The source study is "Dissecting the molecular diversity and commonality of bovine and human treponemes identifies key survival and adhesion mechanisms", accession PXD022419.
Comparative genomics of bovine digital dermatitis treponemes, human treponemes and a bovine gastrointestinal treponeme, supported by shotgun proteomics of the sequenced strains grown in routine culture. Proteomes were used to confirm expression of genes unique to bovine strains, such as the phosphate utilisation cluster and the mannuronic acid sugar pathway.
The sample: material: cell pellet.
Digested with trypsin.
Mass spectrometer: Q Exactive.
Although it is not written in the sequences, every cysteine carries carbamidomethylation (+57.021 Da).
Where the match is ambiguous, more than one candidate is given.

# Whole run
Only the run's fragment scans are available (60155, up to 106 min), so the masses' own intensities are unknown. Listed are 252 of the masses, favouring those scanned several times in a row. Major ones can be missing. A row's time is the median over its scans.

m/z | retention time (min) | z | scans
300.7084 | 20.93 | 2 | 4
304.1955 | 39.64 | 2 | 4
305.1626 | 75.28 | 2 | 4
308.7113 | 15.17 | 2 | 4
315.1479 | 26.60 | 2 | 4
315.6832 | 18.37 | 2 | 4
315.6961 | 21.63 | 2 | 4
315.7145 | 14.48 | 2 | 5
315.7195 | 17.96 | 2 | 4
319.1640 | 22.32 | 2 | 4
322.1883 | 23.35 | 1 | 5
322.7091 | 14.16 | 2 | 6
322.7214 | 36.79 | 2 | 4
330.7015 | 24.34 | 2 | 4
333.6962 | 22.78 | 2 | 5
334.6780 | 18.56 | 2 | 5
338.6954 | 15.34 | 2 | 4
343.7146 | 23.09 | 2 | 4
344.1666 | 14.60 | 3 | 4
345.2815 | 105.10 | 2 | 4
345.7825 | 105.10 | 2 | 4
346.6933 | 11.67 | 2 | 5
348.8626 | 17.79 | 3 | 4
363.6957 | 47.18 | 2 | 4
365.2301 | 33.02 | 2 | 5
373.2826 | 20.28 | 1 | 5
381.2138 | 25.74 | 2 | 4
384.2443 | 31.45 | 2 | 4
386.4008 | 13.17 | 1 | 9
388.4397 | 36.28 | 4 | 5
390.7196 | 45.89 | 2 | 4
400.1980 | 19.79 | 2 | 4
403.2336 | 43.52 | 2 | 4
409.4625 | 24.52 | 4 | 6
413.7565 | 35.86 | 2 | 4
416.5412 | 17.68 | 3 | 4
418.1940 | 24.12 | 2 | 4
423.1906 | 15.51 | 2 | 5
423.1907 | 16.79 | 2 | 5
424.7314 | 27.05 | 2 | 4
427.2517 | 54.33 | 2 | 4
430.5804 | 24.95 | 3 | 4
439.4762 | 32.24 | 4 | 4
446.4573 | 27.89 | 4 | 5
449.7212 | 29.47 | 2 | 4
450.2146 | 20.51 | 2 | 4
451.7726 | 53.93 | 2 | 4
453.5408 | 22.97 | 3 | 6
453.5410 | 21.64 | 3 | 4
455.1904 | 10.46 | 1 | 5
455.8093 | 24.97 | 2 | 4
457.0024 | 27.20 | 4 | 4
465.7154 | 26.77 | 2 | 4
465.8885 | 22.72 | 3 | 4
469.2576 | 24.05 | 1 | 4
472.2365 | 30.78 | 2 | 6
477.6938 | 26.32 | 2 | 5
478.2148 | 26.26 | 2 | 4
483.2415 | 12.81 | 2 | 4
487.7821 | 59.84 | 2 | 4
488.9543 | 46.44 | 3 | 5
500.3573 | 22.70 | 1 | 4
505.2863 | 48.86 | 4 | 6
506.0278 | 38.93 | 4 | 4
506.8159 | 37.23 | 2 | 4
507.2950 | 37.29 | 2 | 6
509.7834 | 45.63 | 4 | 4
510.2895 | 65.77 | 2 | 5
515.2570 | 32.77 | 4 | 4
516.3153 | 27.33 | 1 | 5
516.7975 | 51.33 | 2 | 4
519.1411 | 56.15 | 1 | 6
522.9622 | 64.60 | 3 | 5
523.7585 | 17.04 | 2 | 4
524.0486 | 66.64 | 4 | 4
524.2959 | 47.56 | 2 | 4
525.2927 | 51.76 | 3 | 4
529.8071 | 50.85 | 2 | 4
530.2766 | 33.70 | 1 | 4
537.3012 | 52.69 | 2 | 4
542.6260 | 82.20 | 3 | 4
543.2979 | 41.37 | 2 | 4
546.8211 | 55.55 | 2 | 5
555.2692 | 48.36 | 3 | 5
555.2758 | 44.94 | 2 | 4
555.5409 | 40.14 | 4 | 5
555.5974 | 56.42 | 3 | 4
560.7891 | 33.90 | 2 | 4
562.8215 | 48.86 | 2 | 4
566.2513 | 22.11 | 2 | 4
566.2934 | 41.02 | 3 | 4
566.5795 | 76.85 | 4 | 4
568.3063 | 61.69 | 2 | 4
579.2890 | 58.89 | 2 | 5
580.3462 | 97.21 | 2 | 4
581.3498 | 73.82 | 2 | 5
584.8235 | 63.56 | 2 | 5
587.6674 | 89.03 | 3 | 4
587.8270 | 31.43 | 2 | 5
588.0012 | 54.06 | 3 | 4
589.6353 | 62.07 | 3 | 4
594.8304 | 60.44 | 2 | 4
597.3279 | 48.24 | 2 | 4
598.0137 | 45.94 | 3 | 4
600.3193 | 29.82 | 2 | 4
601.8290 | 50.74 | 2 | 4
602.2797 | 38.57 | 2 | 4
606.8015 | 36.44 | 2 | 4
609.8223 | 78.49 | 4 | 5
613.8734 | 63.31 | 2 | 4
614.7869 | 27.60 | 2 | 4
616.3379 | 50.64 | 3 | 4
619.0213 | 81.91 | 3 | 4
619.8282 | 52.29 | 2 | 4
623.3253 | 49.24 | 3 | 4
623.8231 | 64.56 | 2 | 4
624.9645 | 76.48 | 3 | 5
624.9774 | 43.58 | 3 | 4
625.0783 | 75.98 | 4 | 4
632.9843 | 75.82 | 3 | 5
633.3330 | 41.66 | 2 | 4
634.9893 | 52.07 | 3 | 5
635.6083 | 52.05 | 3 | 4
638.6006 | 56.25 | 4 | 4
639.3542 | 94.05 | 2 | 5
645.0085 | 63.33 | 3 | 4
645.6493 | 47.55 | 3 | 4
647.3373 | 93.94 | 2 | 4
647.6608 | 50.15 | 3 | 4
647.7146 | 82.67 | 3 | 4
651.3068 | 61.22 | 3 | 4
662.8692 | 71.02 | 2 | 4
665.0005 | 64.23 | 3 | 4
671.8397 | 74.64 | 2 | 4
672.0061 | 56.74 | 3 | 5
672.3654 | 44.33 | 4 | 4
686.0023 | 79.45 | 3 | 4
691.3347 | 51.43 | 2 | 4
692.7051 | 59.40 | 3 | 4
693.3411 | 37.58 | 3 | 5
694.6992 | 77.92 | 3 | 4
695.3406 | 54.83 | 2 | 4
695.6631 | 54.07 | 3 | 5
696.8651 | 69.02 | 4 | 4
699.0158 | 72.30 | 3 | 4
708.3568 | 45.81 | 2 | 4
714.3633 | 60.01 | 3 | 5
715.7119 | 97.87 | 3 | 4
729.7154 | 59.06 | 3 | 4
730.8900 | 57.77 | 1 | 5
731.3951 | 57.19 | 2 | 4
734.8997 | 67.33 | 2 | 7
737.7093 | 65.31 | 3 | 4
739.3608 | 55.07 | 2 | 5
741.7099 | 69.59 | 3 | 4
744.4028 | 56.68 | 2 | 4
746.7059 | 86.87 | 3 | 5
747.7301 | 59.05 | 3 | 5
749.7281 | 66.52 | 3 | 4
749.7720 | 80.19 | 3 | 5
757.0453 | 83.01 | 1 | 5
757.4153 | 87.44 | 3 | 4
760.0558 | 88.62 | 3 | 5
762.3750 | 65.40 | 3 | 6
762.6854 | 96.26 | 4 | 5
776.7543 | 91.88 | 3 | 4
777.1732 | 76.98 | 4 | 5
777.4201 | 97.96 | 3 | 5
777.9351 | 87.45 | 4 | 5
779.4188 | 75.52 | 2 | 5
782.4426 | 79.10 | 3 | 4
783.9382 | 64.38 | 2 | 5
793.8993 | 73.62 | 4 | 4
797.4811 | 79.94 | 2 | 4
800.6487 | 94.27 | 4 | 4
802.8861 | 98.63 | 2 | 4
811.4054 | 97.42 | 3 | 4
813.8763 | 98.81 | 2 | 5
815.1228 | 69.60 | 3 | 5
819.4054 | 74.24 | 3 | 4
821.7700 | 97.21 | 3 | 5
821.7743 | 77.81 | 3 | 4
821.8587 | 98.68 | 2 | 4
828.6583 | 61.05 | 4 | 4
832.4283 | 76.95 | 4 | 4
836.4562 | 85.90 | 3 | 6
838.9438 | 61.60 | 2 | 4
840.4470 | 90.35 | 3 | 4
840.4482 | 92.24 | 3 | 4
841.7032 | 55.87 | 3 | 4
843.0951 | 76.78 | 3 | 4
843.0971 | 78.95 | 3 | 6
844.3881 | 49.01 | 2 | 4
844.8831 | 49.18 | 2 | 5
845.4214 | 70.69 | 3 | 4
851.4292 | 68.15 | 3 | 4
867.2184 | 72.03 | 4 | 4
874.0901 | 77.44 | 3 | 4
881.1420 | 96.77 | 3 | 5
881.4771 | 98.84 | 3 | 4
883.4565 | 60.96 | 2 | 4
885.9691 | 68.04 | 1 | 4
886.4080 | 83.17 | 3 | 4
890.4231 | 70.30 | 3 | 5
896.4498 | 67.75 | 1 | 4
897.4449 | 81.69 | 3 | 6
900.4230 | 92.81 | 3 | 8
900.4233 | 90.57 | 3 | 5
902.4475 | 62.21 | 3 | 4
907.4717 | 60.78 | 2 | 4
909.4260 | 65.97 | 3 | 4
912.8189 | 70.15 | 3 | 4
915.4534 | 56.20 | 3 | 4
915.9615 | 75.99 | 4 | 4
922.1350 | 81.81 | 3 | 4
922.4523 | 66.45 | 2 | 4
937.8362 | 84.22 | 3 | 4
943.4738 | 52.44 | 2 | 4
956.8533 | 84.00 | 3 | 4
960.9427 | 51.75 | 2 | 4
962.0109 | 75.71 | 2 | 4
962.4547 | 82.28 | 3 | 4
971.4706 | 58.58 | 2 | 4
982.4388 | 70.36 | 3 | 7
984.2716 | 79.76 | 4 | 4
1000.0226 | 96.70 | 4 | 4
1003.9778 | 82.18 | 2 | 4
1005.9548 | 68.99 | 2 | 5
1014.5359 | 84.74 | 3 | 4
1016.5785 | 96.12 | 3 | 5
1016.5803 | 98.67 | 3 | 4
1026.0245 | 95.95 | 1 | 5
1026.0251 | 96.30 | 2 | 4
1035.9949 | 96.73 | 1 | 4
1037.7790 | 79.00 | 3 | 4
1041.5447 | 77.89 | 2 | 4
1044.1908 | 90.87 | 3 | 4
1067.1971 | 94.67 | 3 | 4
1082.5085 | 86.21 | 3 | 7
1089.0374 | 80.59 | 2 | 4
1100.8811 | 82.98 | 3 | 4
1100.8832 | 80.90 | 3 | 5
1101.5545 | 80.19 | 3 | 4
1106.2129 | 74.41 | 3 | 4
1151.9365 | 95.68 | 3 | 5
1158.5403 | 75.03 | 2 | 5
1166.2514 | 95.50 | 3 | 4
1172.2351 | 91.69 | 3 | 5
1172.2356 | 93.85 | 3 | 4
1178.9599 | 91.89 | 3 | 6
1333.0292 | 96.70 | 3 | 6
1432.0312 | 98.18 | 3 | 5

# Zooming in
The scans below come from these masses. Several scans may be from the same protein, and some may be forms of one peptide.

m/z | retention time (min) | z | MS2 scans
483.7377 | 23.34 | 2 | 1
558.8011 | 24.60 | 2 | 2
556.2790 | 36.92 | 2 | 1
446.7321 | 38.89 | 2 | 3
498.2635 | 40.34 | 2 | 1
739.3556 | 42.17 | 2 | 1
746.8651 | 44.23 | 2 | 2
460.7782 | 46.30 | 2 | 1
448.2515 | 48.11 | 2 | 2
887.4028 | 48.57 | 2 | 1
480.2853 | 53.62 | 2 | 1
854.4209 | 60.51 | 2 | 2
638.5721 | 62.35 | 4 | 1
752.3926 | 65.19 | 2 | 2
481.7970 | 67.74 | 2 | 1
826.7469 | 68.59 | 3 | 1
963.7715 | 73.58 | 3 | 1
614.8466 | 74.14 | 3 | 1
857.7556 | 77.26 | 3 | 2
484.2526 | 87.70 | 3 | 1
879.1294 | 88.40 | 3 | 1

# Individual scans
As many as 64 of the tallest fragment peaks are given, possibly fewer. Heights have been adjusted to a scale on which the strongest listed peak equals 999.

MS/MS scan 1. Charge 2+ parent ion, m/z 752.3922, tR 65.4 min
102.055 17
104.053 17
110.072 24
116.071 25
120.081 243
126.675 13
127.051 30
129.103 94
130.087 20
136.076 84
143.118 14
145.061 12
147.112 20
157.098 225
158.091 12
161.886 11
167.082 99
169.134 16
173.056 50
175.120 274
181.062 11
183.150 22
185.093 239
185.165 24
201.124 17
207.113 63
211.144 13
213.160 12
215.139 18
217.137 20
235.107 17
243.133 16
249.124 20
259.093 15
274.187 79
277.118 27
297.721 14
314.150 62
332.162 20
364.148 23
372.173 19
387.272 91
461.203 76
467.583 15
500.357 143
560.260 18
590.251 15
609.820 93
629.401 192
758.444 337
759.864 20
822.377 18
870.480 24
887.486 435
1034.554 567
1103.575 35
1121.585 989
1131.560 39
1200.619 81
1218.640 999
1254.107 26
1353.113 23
Possible identities:
1. GDIPSFEEELLVR (confident, 99%)
From: Pyridoxal-phosphate dependent enzyme (FUT82_16045, A0AAE6IVY3, Treponema phagedenis)
Assignments: 102.06 imm E, 120.08 imm F, 145.06 a2, 157.10 internal PS-CO, 158.09 y1-NH3, 167.08 internal PS-H2O, 173.06 b2, 175.12 y1, 183.15 internal IP-CO, 185.09 internal PS, 185.17 internal LV-CO, 207.11 internal SF-CO, 211.14 internal IP, 213.16 internal LV, 215.14 internal EL-CO, 235.11 internal SF, 243.13 internal EL, 249.12 internal FE-CO, 259.09 internal EE, 274.19 y2, 277.12 internal FE, 314.15 internal PSF-H2O, 332.16 internal PSF, 387.27 y3, 461.20 internal PSFE, 500.36 y4, 590.25 internal PSFEE, 609.82 y10^2, 629.40 y5, 758.44 y6, 887.49 y7, 1034.55 y8, 1103.58 y9-H2O, 1121.59 y9, 1200.62 y10-H2O, 1218.64 y10

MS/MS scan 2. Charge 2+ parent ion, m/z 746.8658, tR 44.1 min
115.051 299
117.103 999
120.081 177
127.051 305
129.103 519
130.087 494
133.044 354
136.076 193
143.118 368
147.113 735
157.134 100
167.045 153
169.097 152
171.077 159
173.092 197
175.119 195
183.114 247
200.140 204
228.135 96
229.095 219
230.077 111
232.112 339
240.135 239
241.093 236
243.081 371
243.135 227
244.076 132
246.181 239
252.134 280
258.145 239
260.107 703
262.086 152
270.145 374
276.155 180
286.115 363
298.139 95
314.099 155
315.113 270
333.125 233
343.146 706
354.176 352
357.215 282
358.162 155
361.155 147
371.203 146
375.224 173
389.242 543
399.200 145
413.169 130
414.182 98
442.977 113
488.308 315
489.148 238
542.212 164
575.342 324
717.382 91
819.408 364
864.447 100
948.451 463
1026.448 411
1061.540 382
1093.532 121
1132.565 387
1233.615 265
Possible identities:
1. VCTALEDESVLEK (confident, 99%)
From: PTS system mannitol-specific EIICBA component (mtlA, A0A0B7H307, Treponema phagedenis)
Assignments: 129.10 y1-H2O, 130.09 y1-NH3, 133.04 imm C(cam), 147.11 y1, 232.11 a2, 258.15 y2-H2O, 260.11 b2, 276.16 y2, 315.11 internal CTA-H2O, 333.13 internal CTA, 343.15 b3-H2O, 358.16 internal LED, 361.16 b3, 389.24 y3, 414.18 b4-H2O, 488.31 y4, 575.34 y5, 819.41 y7, 948.45 y8, 1061.54 y9, 1132.57 y10, 1233.62 y11

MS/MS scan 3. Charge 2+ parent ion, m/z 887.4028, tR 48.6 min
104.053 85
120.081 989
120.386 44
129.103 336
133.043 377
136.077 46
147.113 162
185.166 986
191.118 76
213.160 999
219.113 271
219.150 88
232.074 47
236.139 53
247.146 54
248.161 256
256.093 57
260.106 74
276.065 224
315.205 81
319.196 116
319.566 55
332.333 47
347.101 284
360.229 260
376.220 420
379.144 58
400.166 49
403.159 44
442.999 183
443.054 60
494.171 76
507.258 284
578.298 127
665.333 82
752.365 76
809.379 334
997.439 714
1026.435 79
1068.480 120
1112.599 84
Possible identities:
1. IVFACDAGMGSSAMGATK (confident, 99%)
From: PTS system mannitol-specific EIICBA component (mtlA, A0A0B7H307, Treponema phagedenis)
Assignments: 104.05 imm M, 120.08 imm F, 129.10 y1-H2O, 133.04 imm C(cam), 147.11 y1, 185.17 a2, 191.12 internal FA-CO, 213.16 b2, 219.11 internal FA, 219.15 internal VF-CO, 232.07 internal AC, 247.15 internal VF, 248.16 y2, 260.11 internal AGM, 276.07 internal CD, 319.20 y3, 347.10 internal ACD, 360.23 b3, 376.22 y4, 379.14 internal FAC, 494.17 internal FACD, 507.26 y5, 578.30 y6, 665.33 y7, 752.37 y8, 809.38 y9, 997.44 y11, 1068.48 y12

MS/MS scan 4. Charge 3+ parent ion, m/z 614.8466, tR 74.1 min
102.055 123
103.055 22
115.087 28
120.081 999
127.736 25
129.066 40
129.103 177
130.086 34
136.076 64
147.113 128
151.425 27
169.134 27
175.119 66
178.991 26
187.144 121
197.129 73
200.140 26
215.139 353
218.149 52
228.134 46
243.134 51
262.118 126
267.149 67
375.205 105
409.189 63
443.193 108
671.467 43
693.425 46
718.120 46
Possible identities: no reliable match

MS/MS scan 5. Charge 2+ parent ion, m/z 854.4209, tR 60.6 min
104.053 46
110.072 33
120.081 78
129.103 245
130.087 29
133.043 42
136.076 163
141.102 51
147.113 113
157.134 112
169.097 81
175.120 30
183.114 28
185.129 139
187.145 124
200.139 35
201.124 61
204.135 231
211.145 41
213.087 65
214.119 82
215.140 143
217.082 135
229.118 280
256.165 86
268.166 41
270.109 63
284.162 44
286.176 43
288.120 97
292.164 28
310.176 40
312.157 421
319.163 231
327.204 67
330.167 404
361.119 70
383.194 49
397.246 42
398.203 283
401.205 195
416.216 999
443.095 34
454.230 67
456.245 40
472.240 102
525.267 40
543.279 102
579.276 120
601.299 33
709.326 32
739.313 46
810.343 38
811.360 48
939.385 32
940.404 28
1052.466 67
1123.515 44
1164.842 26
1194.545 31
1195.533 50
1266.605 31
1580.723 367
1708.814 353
Possible identities: unknown

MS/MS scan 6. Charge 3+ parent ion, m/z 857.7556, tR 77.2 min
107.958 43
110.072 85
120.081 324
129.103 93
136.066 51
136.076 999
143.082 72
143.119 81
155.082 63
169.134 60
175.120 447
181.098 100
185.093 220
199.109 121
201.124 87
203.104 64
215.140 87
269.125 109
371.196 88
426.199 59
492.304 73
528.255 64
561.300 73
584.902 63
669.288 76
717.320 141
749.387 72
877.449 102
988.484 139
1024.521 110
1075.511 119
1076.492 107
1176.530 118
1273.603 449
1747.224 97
Possible identities:
1. TTVFNMLSGIYAPTSGTITYYDR (fairly confident, 90%)
From: Leucine/isoleucine/valine transporter subunit ATP-binding component of ABC superfamily (livG, A0A0B7GW57, Treponema phagedenis)
Assignments: 120.08 imm F, 136.08 imm Y, 175.12 y1, 181.10 internal PT-H2O, 185.09 b2-H2O, 199.11 internal PT, 201.12 internal TV, 203.10 b2, 215.14 internal TI, 717.32 y5, 988.48 y8, 1075.51 y9, 1176.53 y10, 1273.60 y11

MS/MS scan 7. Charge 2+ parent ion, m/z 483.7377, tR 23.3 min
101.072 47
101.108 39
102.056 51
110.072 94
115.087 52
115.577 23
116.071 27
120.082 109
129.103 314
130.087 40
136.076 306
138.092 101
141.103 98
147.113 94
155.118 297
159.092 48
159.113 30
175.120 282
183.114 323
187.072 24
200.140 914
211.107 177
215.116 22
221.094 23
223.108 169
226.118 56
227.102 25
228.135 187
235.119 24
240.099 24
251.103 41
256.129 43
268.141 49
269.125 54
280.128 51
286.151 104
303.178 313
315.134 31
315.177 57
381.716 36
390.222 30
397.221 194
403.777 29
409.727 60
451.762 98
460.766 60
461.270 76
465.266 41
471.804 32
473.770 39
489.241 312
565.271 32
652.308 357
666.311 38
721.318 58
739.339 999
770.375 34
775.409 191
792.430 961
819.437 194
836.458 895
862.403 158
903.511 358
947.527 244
Possible identities:
1. NLSYGEQR (confident, 99%)
From: Leucine/isoleucine/valine transporter subunit ATP-binding component of ABC superfamily (livG, A0A0B7GW57, Treponema phagedenis)
Assignments: 101.07 imm Q, 102.06 imm E, 136.08 imm Y, 175.12 y1, 200.14 a2, 211.11 b2-NH3, 228.14 b2, 286.15 y2-NH3, 303.18 y2, 315.13 internal GEQ, 489.24 y4, 652.31 y5, 739.34 y6

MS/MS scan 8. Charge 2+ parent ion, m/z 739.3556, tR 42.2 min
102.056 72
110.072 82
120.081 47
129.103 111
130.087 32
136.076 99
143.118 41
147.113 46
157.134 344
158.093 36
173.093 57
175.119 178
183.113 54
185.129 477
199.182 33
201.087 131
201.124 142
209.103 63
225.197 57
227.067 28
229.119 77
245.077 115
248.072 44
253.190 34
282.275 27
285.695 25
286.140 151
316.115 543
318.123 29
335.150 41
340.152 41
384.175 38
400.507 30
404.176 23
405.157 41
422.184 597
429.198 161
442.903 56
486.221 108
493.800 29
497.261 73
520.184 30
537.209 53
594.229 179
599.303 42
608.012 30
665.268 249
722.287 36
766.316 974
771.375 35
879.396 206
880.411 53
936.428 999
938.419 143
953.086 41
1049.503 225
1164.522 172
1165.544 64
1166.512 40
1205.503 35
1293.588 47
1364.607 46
Possible identities:
1. IAEDLGITAGDSCR (confident, 99%)
From: ABC transporter permease (FUT82_09550, A0A0B7GY95, Treponema phagedenis)
Assignments: 102.06 imm E, 157.13 a2, 158.09 y1-NH3, 173.09 internal TA, 175.12 y1, 185.13 b2, 201.09 internal AE, 201.12 internal DL-CO, 227.07 internal ED-H2O, 229.12 internal DL, 245.08 internal ED, 248.07 internal SC, 286.14 internal DLG, 316.12 internal AED, 318.12 y2-NH3, 335.15 y2, 404.18 y3-H2O, 405.16 y3-NH3, 422.18 y3, 429.20 b4, 520.18 y4-NH3, 537.21 y4, 594.23 y5, 599.30 b6, 665.27 y6, 766.32 y7, 879.40 y8, 936.43 y9, 1049.50 y10, 1164.52 y11, 1293.59 y12, 1364.61 y13

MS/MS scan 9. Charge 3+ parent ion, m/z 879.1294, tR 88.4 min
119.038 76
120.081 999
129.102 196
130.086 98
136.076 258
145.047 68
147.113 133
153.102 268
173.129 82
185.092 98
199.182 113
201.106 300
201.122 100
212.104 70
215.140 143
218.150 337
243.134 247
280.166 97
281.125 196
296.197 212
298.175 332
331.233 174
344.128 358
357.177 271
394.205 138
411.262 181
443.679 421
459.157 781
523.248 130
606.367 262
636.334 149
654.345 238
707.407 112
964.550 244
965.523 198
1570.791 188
Possible identities:
1. IENPSIIISVPMDDFGSLTGAFLAK (fairly confident, 90%)
From: Pyridoxal-phosphate dependent enzyme (FUT82_16045, A0AAE6IVY3, Treponema phagedenis)
Assignments: 120.08 imm F, 129.10 y1-H2O, 130.09 y1-NH3, 147.11 y1, 185.09 internal PS, 201.12 y2-NH3, 212.10 internal NP, 215.14 a2, 218.15 y2, 243.13 b2, 280.17 internal PSI-H2O, 298.18 internal PSI, 331.23 y3, 344.13 internal PMD, 357.18 b3, 411.26 internal PSII, 459.16 internal PMDD, 523.25 b5-H2O, 606.37 y6, 636.33 b6-H2O, 654.35 b6, 707.41 y7, 964.55 y10

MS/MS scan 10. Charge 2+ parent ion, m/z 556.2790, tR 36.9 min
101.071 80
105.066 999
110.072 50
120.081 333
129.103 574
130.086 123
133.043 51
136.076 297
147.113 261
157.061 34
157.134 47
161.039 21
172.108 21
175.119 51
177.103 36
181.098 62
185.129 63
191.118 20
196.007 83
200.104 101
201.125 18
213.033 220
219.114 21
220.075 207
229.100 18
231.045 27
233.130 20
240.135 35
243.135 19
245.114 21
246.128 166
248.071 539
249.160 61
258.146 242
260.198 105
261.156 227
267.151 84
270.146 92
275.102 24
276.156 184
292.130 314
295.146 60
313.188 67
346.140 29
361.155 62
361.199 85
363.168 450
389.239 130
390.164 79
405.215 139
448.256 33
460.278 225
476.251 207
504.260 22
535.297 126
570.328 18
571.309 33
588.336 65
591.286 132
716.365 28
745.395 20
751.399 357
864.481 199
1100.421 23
Possible identities:
1. SCIYQAIEK (confident, 99%)
From: Pyridoxal-phosphate dependent enzyme (FUT82_16045, A0AAE6IVY3, Treponema phagedenis)
Assignments: 101.07 imm Q, 129.10 y1-H2O, 130.09 y1-NH3, 133.04 imm C(cam), 136.08 imm Y, 147.11 y1, 220.08 a2, 248.07 b2, 258.15 y2-H2O, 276.16 y2, 313.19 internal QAI, 361.16 b3, 363.17 internal YQA, 389.24 y3, 405.22 internal IYQ, 460.28 y4, 476.25 internal IYQA, 570.33 y5-H2O, 571.31 y5-NH3, 588.34 y5, 751.40 y6, 864.48 y7

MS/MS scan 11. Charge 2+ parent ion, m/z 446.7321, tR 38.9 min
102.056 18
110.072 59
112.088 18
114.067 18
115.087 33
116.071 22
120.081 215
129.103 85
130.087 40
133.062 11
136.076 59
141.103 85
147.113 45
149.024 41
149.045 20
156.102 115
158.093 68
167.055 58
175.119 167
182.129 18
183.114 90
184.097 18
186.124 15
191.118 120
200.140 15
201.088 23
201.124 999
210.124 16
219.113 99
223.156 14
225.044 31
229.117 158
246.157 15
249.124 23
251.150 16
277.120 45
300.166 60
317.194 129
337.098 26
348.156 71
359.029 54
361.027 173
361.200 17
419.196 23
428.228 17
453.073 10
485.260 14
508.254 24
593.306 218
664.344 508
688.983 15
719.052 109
Possible identities:
1. DIAFEAAR (confident, 99%)
From: Pyridoxal-phosphate dependent enzyme (FUT82_16045, A0AAE6IVY3, Treponema phagedenis)
Assignments: 102.06 imm E, 112.09 imm R-NH3, 120.08 imm F, 158.09 y1-NH3, 175.12 y1, 191.12 internal AF-CO, 201.09 internal EA, 201.12 a2, 219.11 internal AF, 229.12 b2, 246.16 y2, 249.12 internal FE-CO, 277.12 internal FE, 300.17 y3-NH3, 317.19 y3, 348.16 internal AFE, 419.20 internal AFEA, 428.23 y4-H2O, 593.31 y5, 664.34 y6

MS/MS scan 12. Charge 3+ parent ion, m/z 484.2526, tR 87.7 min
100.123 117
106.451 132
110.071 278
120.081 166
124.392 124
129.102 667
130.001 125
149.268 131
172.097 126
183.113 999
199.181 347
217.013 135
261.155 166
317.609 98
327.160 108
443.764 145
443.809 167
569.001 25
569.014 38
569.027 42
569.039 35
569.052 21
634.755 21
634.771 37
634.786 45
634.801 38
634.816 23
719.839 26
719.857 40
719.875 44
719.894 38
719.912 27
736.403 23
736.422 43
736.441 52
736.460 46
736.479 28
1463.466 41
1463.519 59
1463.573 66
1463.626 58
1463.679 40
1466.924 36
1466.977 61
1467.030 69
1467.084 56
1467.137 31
Possible identities: unassigned

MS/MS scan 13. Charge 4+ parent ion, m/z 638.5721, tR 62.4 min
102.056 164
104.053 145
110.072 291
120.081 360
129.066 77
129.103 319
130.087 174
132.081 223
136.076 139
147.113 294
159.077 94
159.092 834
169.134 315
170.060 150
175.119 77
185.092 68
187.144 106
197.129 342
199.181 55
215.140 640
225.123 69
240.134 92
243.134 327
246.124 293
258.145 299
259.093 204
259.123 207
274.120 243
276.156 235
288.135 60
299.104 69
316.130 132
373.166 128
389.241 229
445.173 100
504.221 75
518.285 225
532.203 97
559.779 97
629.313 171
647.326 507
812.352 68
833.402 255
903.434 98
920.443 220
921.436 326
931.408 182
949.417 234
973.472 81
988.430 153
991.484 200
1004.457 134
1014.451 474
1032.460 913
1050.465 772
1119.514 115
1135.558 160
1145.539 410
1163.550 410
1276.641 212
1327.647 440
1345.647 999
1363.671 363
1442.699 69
Possible identities: no reliable match
Seems to contain ions of: EIMSHVDHTLLSPVASWEEIEK, charge 4, m/z 638.32; its peaks: 147.11 y1, 243.13 b2, 276.16 y2, 389.24 y3, 518.29 y4, 647.33 y5, 833.40 y6, 949.42 b8, 1050.47 b9, 1163.55 b10, 1276.64 b11, 1363.67 b12

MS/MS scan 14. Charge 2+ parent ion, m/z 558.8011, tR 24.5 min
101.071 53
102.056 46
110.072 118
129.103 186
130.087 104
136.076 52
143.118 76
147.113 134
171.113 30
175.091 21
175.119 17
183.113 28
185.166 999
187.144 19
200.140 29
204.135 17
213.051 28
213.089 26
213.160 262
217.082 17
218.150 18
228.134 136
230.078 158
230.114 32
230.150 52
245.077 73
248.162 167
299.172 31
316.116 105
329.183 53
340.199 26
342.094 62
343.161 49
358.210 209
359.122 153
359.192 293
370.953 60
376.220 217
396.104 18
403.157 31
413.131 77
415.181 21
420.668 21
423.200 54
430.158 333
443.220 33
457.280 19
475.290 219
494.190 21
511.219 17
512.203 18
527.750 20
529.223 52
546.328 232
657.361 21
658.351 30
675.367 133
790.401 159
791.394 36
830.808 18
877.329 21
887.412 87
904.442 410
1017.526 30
Possible identities:
1. VLNDEAVQTK (confident, 99%)
From: Pyridoxal-phosphate dependent enzyme (FUT82_16045, A0AAE6IVY3, Treponema phagedenis)
Assignments: 101.07 imm Q, 102.06 imm E, 129.10 y1-H2O, 130.09 y1-NH3, 143.12 internal AV-CO, 147.11 y1, 171.11 internal AV, 185.17 a2, 200.14 internal LN-CO, 213.16 b2, 217.08 internal DE-CO, 228.13 internal LN, 230.08 internal ND, 230.11 internal QT, 230.15 y2-H2O, 245.08 internal DE, 248.16 y2, 299.17 internal AVQ, 316.12 internal DEA, 329.18 y6-H2O^2, 343.16 internal LND, 358.21 y3-H2O, 359.12 internal NDE, 359.19 y3-NH3, 376.22 y3, 415.18 internal DEAV, 430.16 internal NDEA, 457.28 y4-H2O, 475.29 y4, 546.33 y5, 657.36 y6-H2O, 658.35 y6-NH3, 675.37 y6, 790.40 y7, 887.41 y8-NH3, 904.44 y8, 1017.53 y9

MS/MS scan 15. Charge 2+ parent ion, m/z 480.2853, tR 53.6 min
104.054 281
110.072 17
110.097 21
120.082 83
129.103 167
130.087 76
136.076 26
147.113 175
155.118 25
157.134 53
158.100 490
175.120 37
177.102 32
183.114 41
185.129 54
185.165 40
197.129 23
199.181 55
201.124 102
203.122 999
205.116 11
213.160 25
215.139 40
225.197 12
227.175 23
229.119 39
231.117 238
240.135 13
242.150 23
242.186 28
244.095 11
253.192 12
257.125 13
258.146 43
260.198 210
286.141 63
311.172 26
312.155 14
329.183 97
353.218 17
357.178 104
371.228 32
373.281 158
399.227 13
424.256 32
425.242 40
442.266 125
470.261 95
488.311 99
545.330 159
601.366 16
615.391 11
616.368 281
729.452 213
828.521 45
Possible identities: none found

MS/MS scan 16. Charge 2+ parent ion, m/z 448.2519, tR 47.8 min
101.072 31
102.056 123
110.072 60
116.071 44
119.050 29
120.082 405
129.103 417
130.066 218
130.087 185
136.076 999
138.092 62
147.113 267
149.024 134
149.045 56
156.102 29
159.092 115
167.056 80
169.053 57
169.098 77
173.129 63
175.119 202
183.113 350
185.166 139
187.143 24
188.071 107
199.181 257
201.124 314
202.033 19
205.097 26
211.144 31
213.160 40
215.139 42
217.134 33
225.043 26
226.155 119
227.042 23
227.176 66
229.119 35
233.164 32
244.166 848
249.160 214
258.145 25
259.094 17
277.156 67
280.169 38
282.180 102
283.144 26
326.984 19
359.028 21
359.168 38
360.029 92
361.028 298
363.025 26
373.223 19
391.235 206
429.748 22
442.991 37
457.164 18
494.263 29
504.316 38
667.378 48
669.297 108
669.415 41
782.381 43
Possible identities:
1. EVYLFPK (confident, 98%)
From: Uncharacterized protein (TPHV1_20140, A0A0B7GT15, Treponema phagedenis)
Assignments: 102.06 a1, 120.08 imm F, 129.10 y1-H2O, 130.09 y1-NH3, 136.08 imm Y, 147.11 y1, 201.12 a2, 226.16 y2-H2O, 229.12 b2, 244.17 y2, 249.16 internal YL-CO, 277.16 internal YL, 373.22 y3-H2O, 391.24 y3, 504.32 y4, 667.38 y5

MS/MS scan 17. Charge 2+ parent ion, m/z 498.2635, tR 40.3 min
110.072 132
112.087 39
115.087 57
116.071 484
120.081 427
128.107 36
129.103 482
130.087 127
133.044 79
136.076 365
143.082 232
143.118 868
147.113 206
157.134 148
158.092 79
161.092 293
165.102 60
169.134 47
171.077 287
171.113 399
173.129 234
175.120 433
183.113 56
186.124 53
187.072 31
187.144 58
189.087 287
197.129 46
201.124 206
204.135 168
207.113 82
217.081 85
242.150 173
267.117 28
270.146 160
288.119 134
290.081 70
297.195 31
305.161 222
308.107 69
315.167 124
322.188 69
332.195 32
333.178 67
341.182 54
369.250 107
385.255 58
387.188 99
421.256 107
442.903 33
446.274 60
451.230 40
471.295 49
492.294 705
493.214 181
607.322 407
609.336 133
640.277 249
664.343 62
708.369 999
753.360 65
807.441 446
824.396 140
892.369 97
Possible identities:
1. STVTDAVFR (confident, 99%)
From: Leucine/isoleucine/valine transporter subunit ATP-binding component of ABC superfamily (livG, A0A0B7GW57, Treponema phagedenis)
Assignments: 112.09 imm R-NH3, 120.08 imm F, 143.12 internal AV-CO, 158.09 y1-NH3, 161.09 a2, 171.08 b2-H2O, 171.11 internal AV, 173.13 internal TV-CO, 175.12 y1, 183.11 internal TV-H2O, 187.07 internal DA, 189.09 b2, 201.12 internal TV, 217.08 internal TD, 270.15 b3-H2O, 288.12 internal TDA, 305.16 y2-NH3, 322.19 y2, 387.19 internal VTDA, 421.26 y3, 492.29 y4, 607.32 y5, 708.37 y6, 807.44 y7

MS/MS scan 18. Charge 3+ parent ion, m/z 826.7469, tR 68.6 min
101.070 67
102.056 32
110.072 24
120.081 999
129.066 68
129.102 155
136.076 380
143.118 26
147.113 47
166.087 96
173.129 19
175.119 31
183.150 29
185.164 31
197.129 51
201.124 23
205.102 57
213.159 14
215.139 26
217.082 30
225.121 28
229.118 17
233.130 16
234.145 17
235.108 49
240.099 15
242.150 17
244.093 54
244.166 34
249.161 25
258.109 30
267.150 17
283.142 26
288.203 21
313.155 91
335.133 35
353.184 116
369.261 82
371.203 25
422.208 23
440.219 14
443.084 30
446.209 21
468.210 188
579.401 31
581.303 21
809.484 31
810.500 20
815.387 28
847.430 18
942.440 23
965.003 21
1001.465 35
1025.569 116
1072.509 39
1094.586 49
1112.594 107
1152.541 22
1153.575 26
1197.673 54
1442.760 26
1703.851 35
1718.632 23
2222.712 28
Possible identities:
1. VIRPITETDSLTDFDKNGYFF (fairly confident, 90%)
From: Acetyltransferase (FUT82_09770, A0A0B7GVJ7, Treponema phagedenis)
Assignments: 102.06 imm E, 120.08 imm F, 136.08 imm Y, 166.09 y1, 173.13 internal SL-CO, 185.16 a2, 197.13 internal IT-H2O, 201.12 internal SL, 213.16 b2, 215.14 internal IT, 217.08 internal TD, 313.16 y2, 335.13 internal NGY, 369.26 b3, 579.40 b5, 809.48 b7, 1025.57 b9, 1094.59 b10-H2O, 1112.59 b10, 1703.85 b15

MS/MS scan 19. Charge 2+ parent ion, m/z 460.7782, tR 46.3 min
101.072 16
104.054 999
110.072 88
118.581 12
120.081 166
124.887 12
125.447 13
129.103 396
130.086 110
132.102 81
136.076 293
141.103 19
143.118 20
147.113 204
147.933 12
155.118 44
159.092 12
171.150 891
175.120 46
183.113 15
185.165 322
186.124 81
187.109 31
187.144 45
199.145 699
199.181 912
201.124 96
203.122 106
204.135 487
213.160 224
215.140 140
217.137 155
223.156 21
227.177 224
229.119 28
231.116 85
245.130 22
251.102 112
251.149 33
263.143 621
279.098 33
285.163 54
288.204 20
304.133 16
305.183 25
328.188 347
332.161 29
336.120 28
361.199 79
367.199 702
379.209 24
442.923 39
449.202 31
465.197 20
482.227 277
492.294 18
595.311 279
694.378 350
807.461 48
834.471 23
Possible identities:
1. IIVLDYGK (confident, 99%)
From: Leucine/isoleucine/valine transporter subunit ATP-binding component of ABC superfamily (livG, A0A0B7GW57, Treponema phagedenis)
Assignments: 129.10 y1-H2O, 130.09 y1-NH3, 136.08 imm Y, 147.11 y1, 186.12 y2-H2O, 187.11 y2-NH3, 199.18 a2, 204.14 y2, 227.18 b2, 328.19 internal VLD, 336.12 internal DYG, 367.20 y3, 449.20 internal LDYG, 465.20 y4-NH3, 482.23 y4, 595.31 y5, 694.38 y6, 807.46 y7

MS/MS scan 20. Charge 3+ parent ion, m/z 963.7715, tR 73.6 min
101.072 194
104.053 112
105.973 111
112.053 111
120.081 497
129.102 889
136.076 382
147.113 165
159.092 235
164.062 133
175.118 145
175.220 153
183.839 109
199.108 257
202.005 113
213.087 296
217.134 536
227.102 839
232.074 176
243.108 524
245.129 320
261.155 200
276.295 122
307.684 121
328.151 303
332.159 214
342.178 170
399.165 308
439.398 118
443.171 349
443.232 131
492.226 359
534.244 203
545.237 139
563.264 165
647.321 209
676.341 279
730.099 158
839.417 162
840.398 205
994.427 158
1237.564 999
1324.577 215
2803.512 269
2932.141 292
Possible identities:
1. GMGSQFSVAEPETPFSPDWYLACANK (fairly confident, 90%)
From: Pyridoxal-phosphate dependent enzyme (FUT82_16045, A0AAE6IVY3, Treponema phagedenis)
Assignments: 101.07 imm Q, 104.05 imm M, 120.08 imm F, 129.10 y1-H2O, 136.08 imm Y, 147.11 y1, 159.09 imm W, 261.16 y2, 328.15 internal PET, 332.16 internal PFS, 399.17 internal PDW, 443.17 b5-H2O, 492.23 y4, 563.26 y5, 676.34 y6, 839.42 y7, 994.43 b10, 1237.56 y10, 1324.58 y11

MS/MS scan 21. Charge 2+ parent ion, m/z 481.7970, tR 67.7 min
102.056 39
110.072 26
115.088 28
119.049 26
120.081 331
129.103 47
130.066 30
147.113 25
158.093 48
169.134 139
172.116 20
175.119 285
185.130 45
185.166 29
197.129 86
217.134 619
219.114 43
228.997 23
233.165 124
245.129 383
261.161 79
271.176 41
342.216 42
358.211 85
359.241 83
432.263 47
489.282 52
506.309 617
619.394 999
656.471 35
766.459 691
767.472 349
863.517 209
Possible identities:
1. VPFLFALR (confident, 99%)
From: ABC transporter permease (FUT82_09550, A0A0B7GY95, Treponema phagedenis)
Assignments: 120.08 imm F, 158.09 y1-NH3, 169.13 a2, 175.12 y1, 185.13 internal AL, 197.13 b2, 217.13 internal PF-CO, 219.11 internal FA, 233.17 internal FL-CO, 245.13 internal PF, 261.16 internal FL, 271.18 y2-NH3, 342.22 y3-NH3, 358.21 internal PFL, 359.24 y3, 432.26 y7^2, 489.28 y4-NH3, 506.31 y4, 619.39 y5, 766.46 y6, 863.52 y7

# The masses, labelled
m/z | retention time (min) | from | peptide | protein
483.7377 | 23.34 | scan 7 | NLSYGEQR | livG
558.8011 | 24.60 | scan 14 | VLNDEAVQTK | Pyridoxal-phosphate dependent enzyme (A0AAE6IVY3)
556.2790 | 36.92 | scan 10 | SCIYQAIEK | Pyridoxal-phosphate dependent enzyme (A0AAE6IVY3)
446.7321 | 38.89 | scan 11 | DIAFEAAR | Pyridoxal-phosphate dependent enzyme (A0AAE6IVY3)
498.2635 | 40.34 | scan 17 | STVTDAVFR | livG
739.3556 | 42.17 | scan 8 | IAEDLGITAGDSCR | ABC transporter permease (A0A0B7GY95)
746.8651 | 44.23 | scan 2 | VCTALEDESVLEK | mtlA
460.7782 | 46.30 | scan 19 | IIVLDYGK | livG
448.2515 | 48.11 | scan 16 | EVYLFPK | Uncharacterized protein (A0A0B7GT15)
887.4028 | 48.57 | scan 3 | IVFACDAGMGSSAMGATK | mtlA
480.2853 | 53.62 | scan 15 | unlabelled | -
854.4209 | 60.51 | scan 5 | unlabelled | -
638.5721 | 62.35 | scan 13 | unlabelled | -
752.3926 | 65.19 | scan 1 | GDIPSFEEELLVR | Pyridoxal-phosphate dependent enzyme (A0AAE6IVY3)
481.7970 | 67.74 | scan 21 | VPFLFALR | ABC transporter permease (A0A0B7GY95)
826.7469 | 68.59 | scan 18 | VIRPITETDSLTDFDKNGYFF | Acetyltransferase (A0A0B7GVJ7)
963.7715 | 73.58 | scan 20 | GMGSQFSVAEPETPFSPDWYLACANK | Pyridoxal-phosphate dependent enzyme (A0AAE6IVY3)
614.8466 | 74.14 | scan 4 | unlabelled | -
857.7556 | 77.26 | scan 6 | TTVFNMLSGIYAPTSGTITYYDR | livG
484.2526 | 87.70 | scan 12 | unlabelled | -
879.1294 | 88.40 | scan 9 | IENPSIIISVPMDDFGSLTGAFLAK | Pyridoxal-phosphate dependent enzyme (A0AAE6IVY3)

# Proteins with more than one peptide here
- Scans 1, 9, 10, 11, 14 and 20: 6 peptides of Pyridoxal-phosphate dependent enzyme (FUT82_16045, A0AAE6IVY3, Treponema phagedenis). These scans cover residues 53-60, 162-174, 198-207, 245-269, 335-343 and 377-402 of its 464 residues.
- Scans 2 and 3: 2 peptides of PTS system mannitol-specific EIICBA component (mtlA, A0A0B7H307, Treponema phagedenis). These scans cover residues 367-384 and 584-596 of its 611 residues.
- Scans 6, 7, 17 and 19: 4 peptides of Leucine/isoleucine/valine transporter subunit ATP-binding component of ABC superfamily (livG, A0A0B7GW57, Treponema phagedenis). These scans cover residues 62-84, 133-141, 175-182 and 246-253 of its 282 residues.
- Scans 8 and 21: 2 peptides of ABC transporter permease (FUT82_09550, A0A0B7GY95, Treponema phagedenis). These scans cover residues 4-11 and 168-181 of its 448 residues.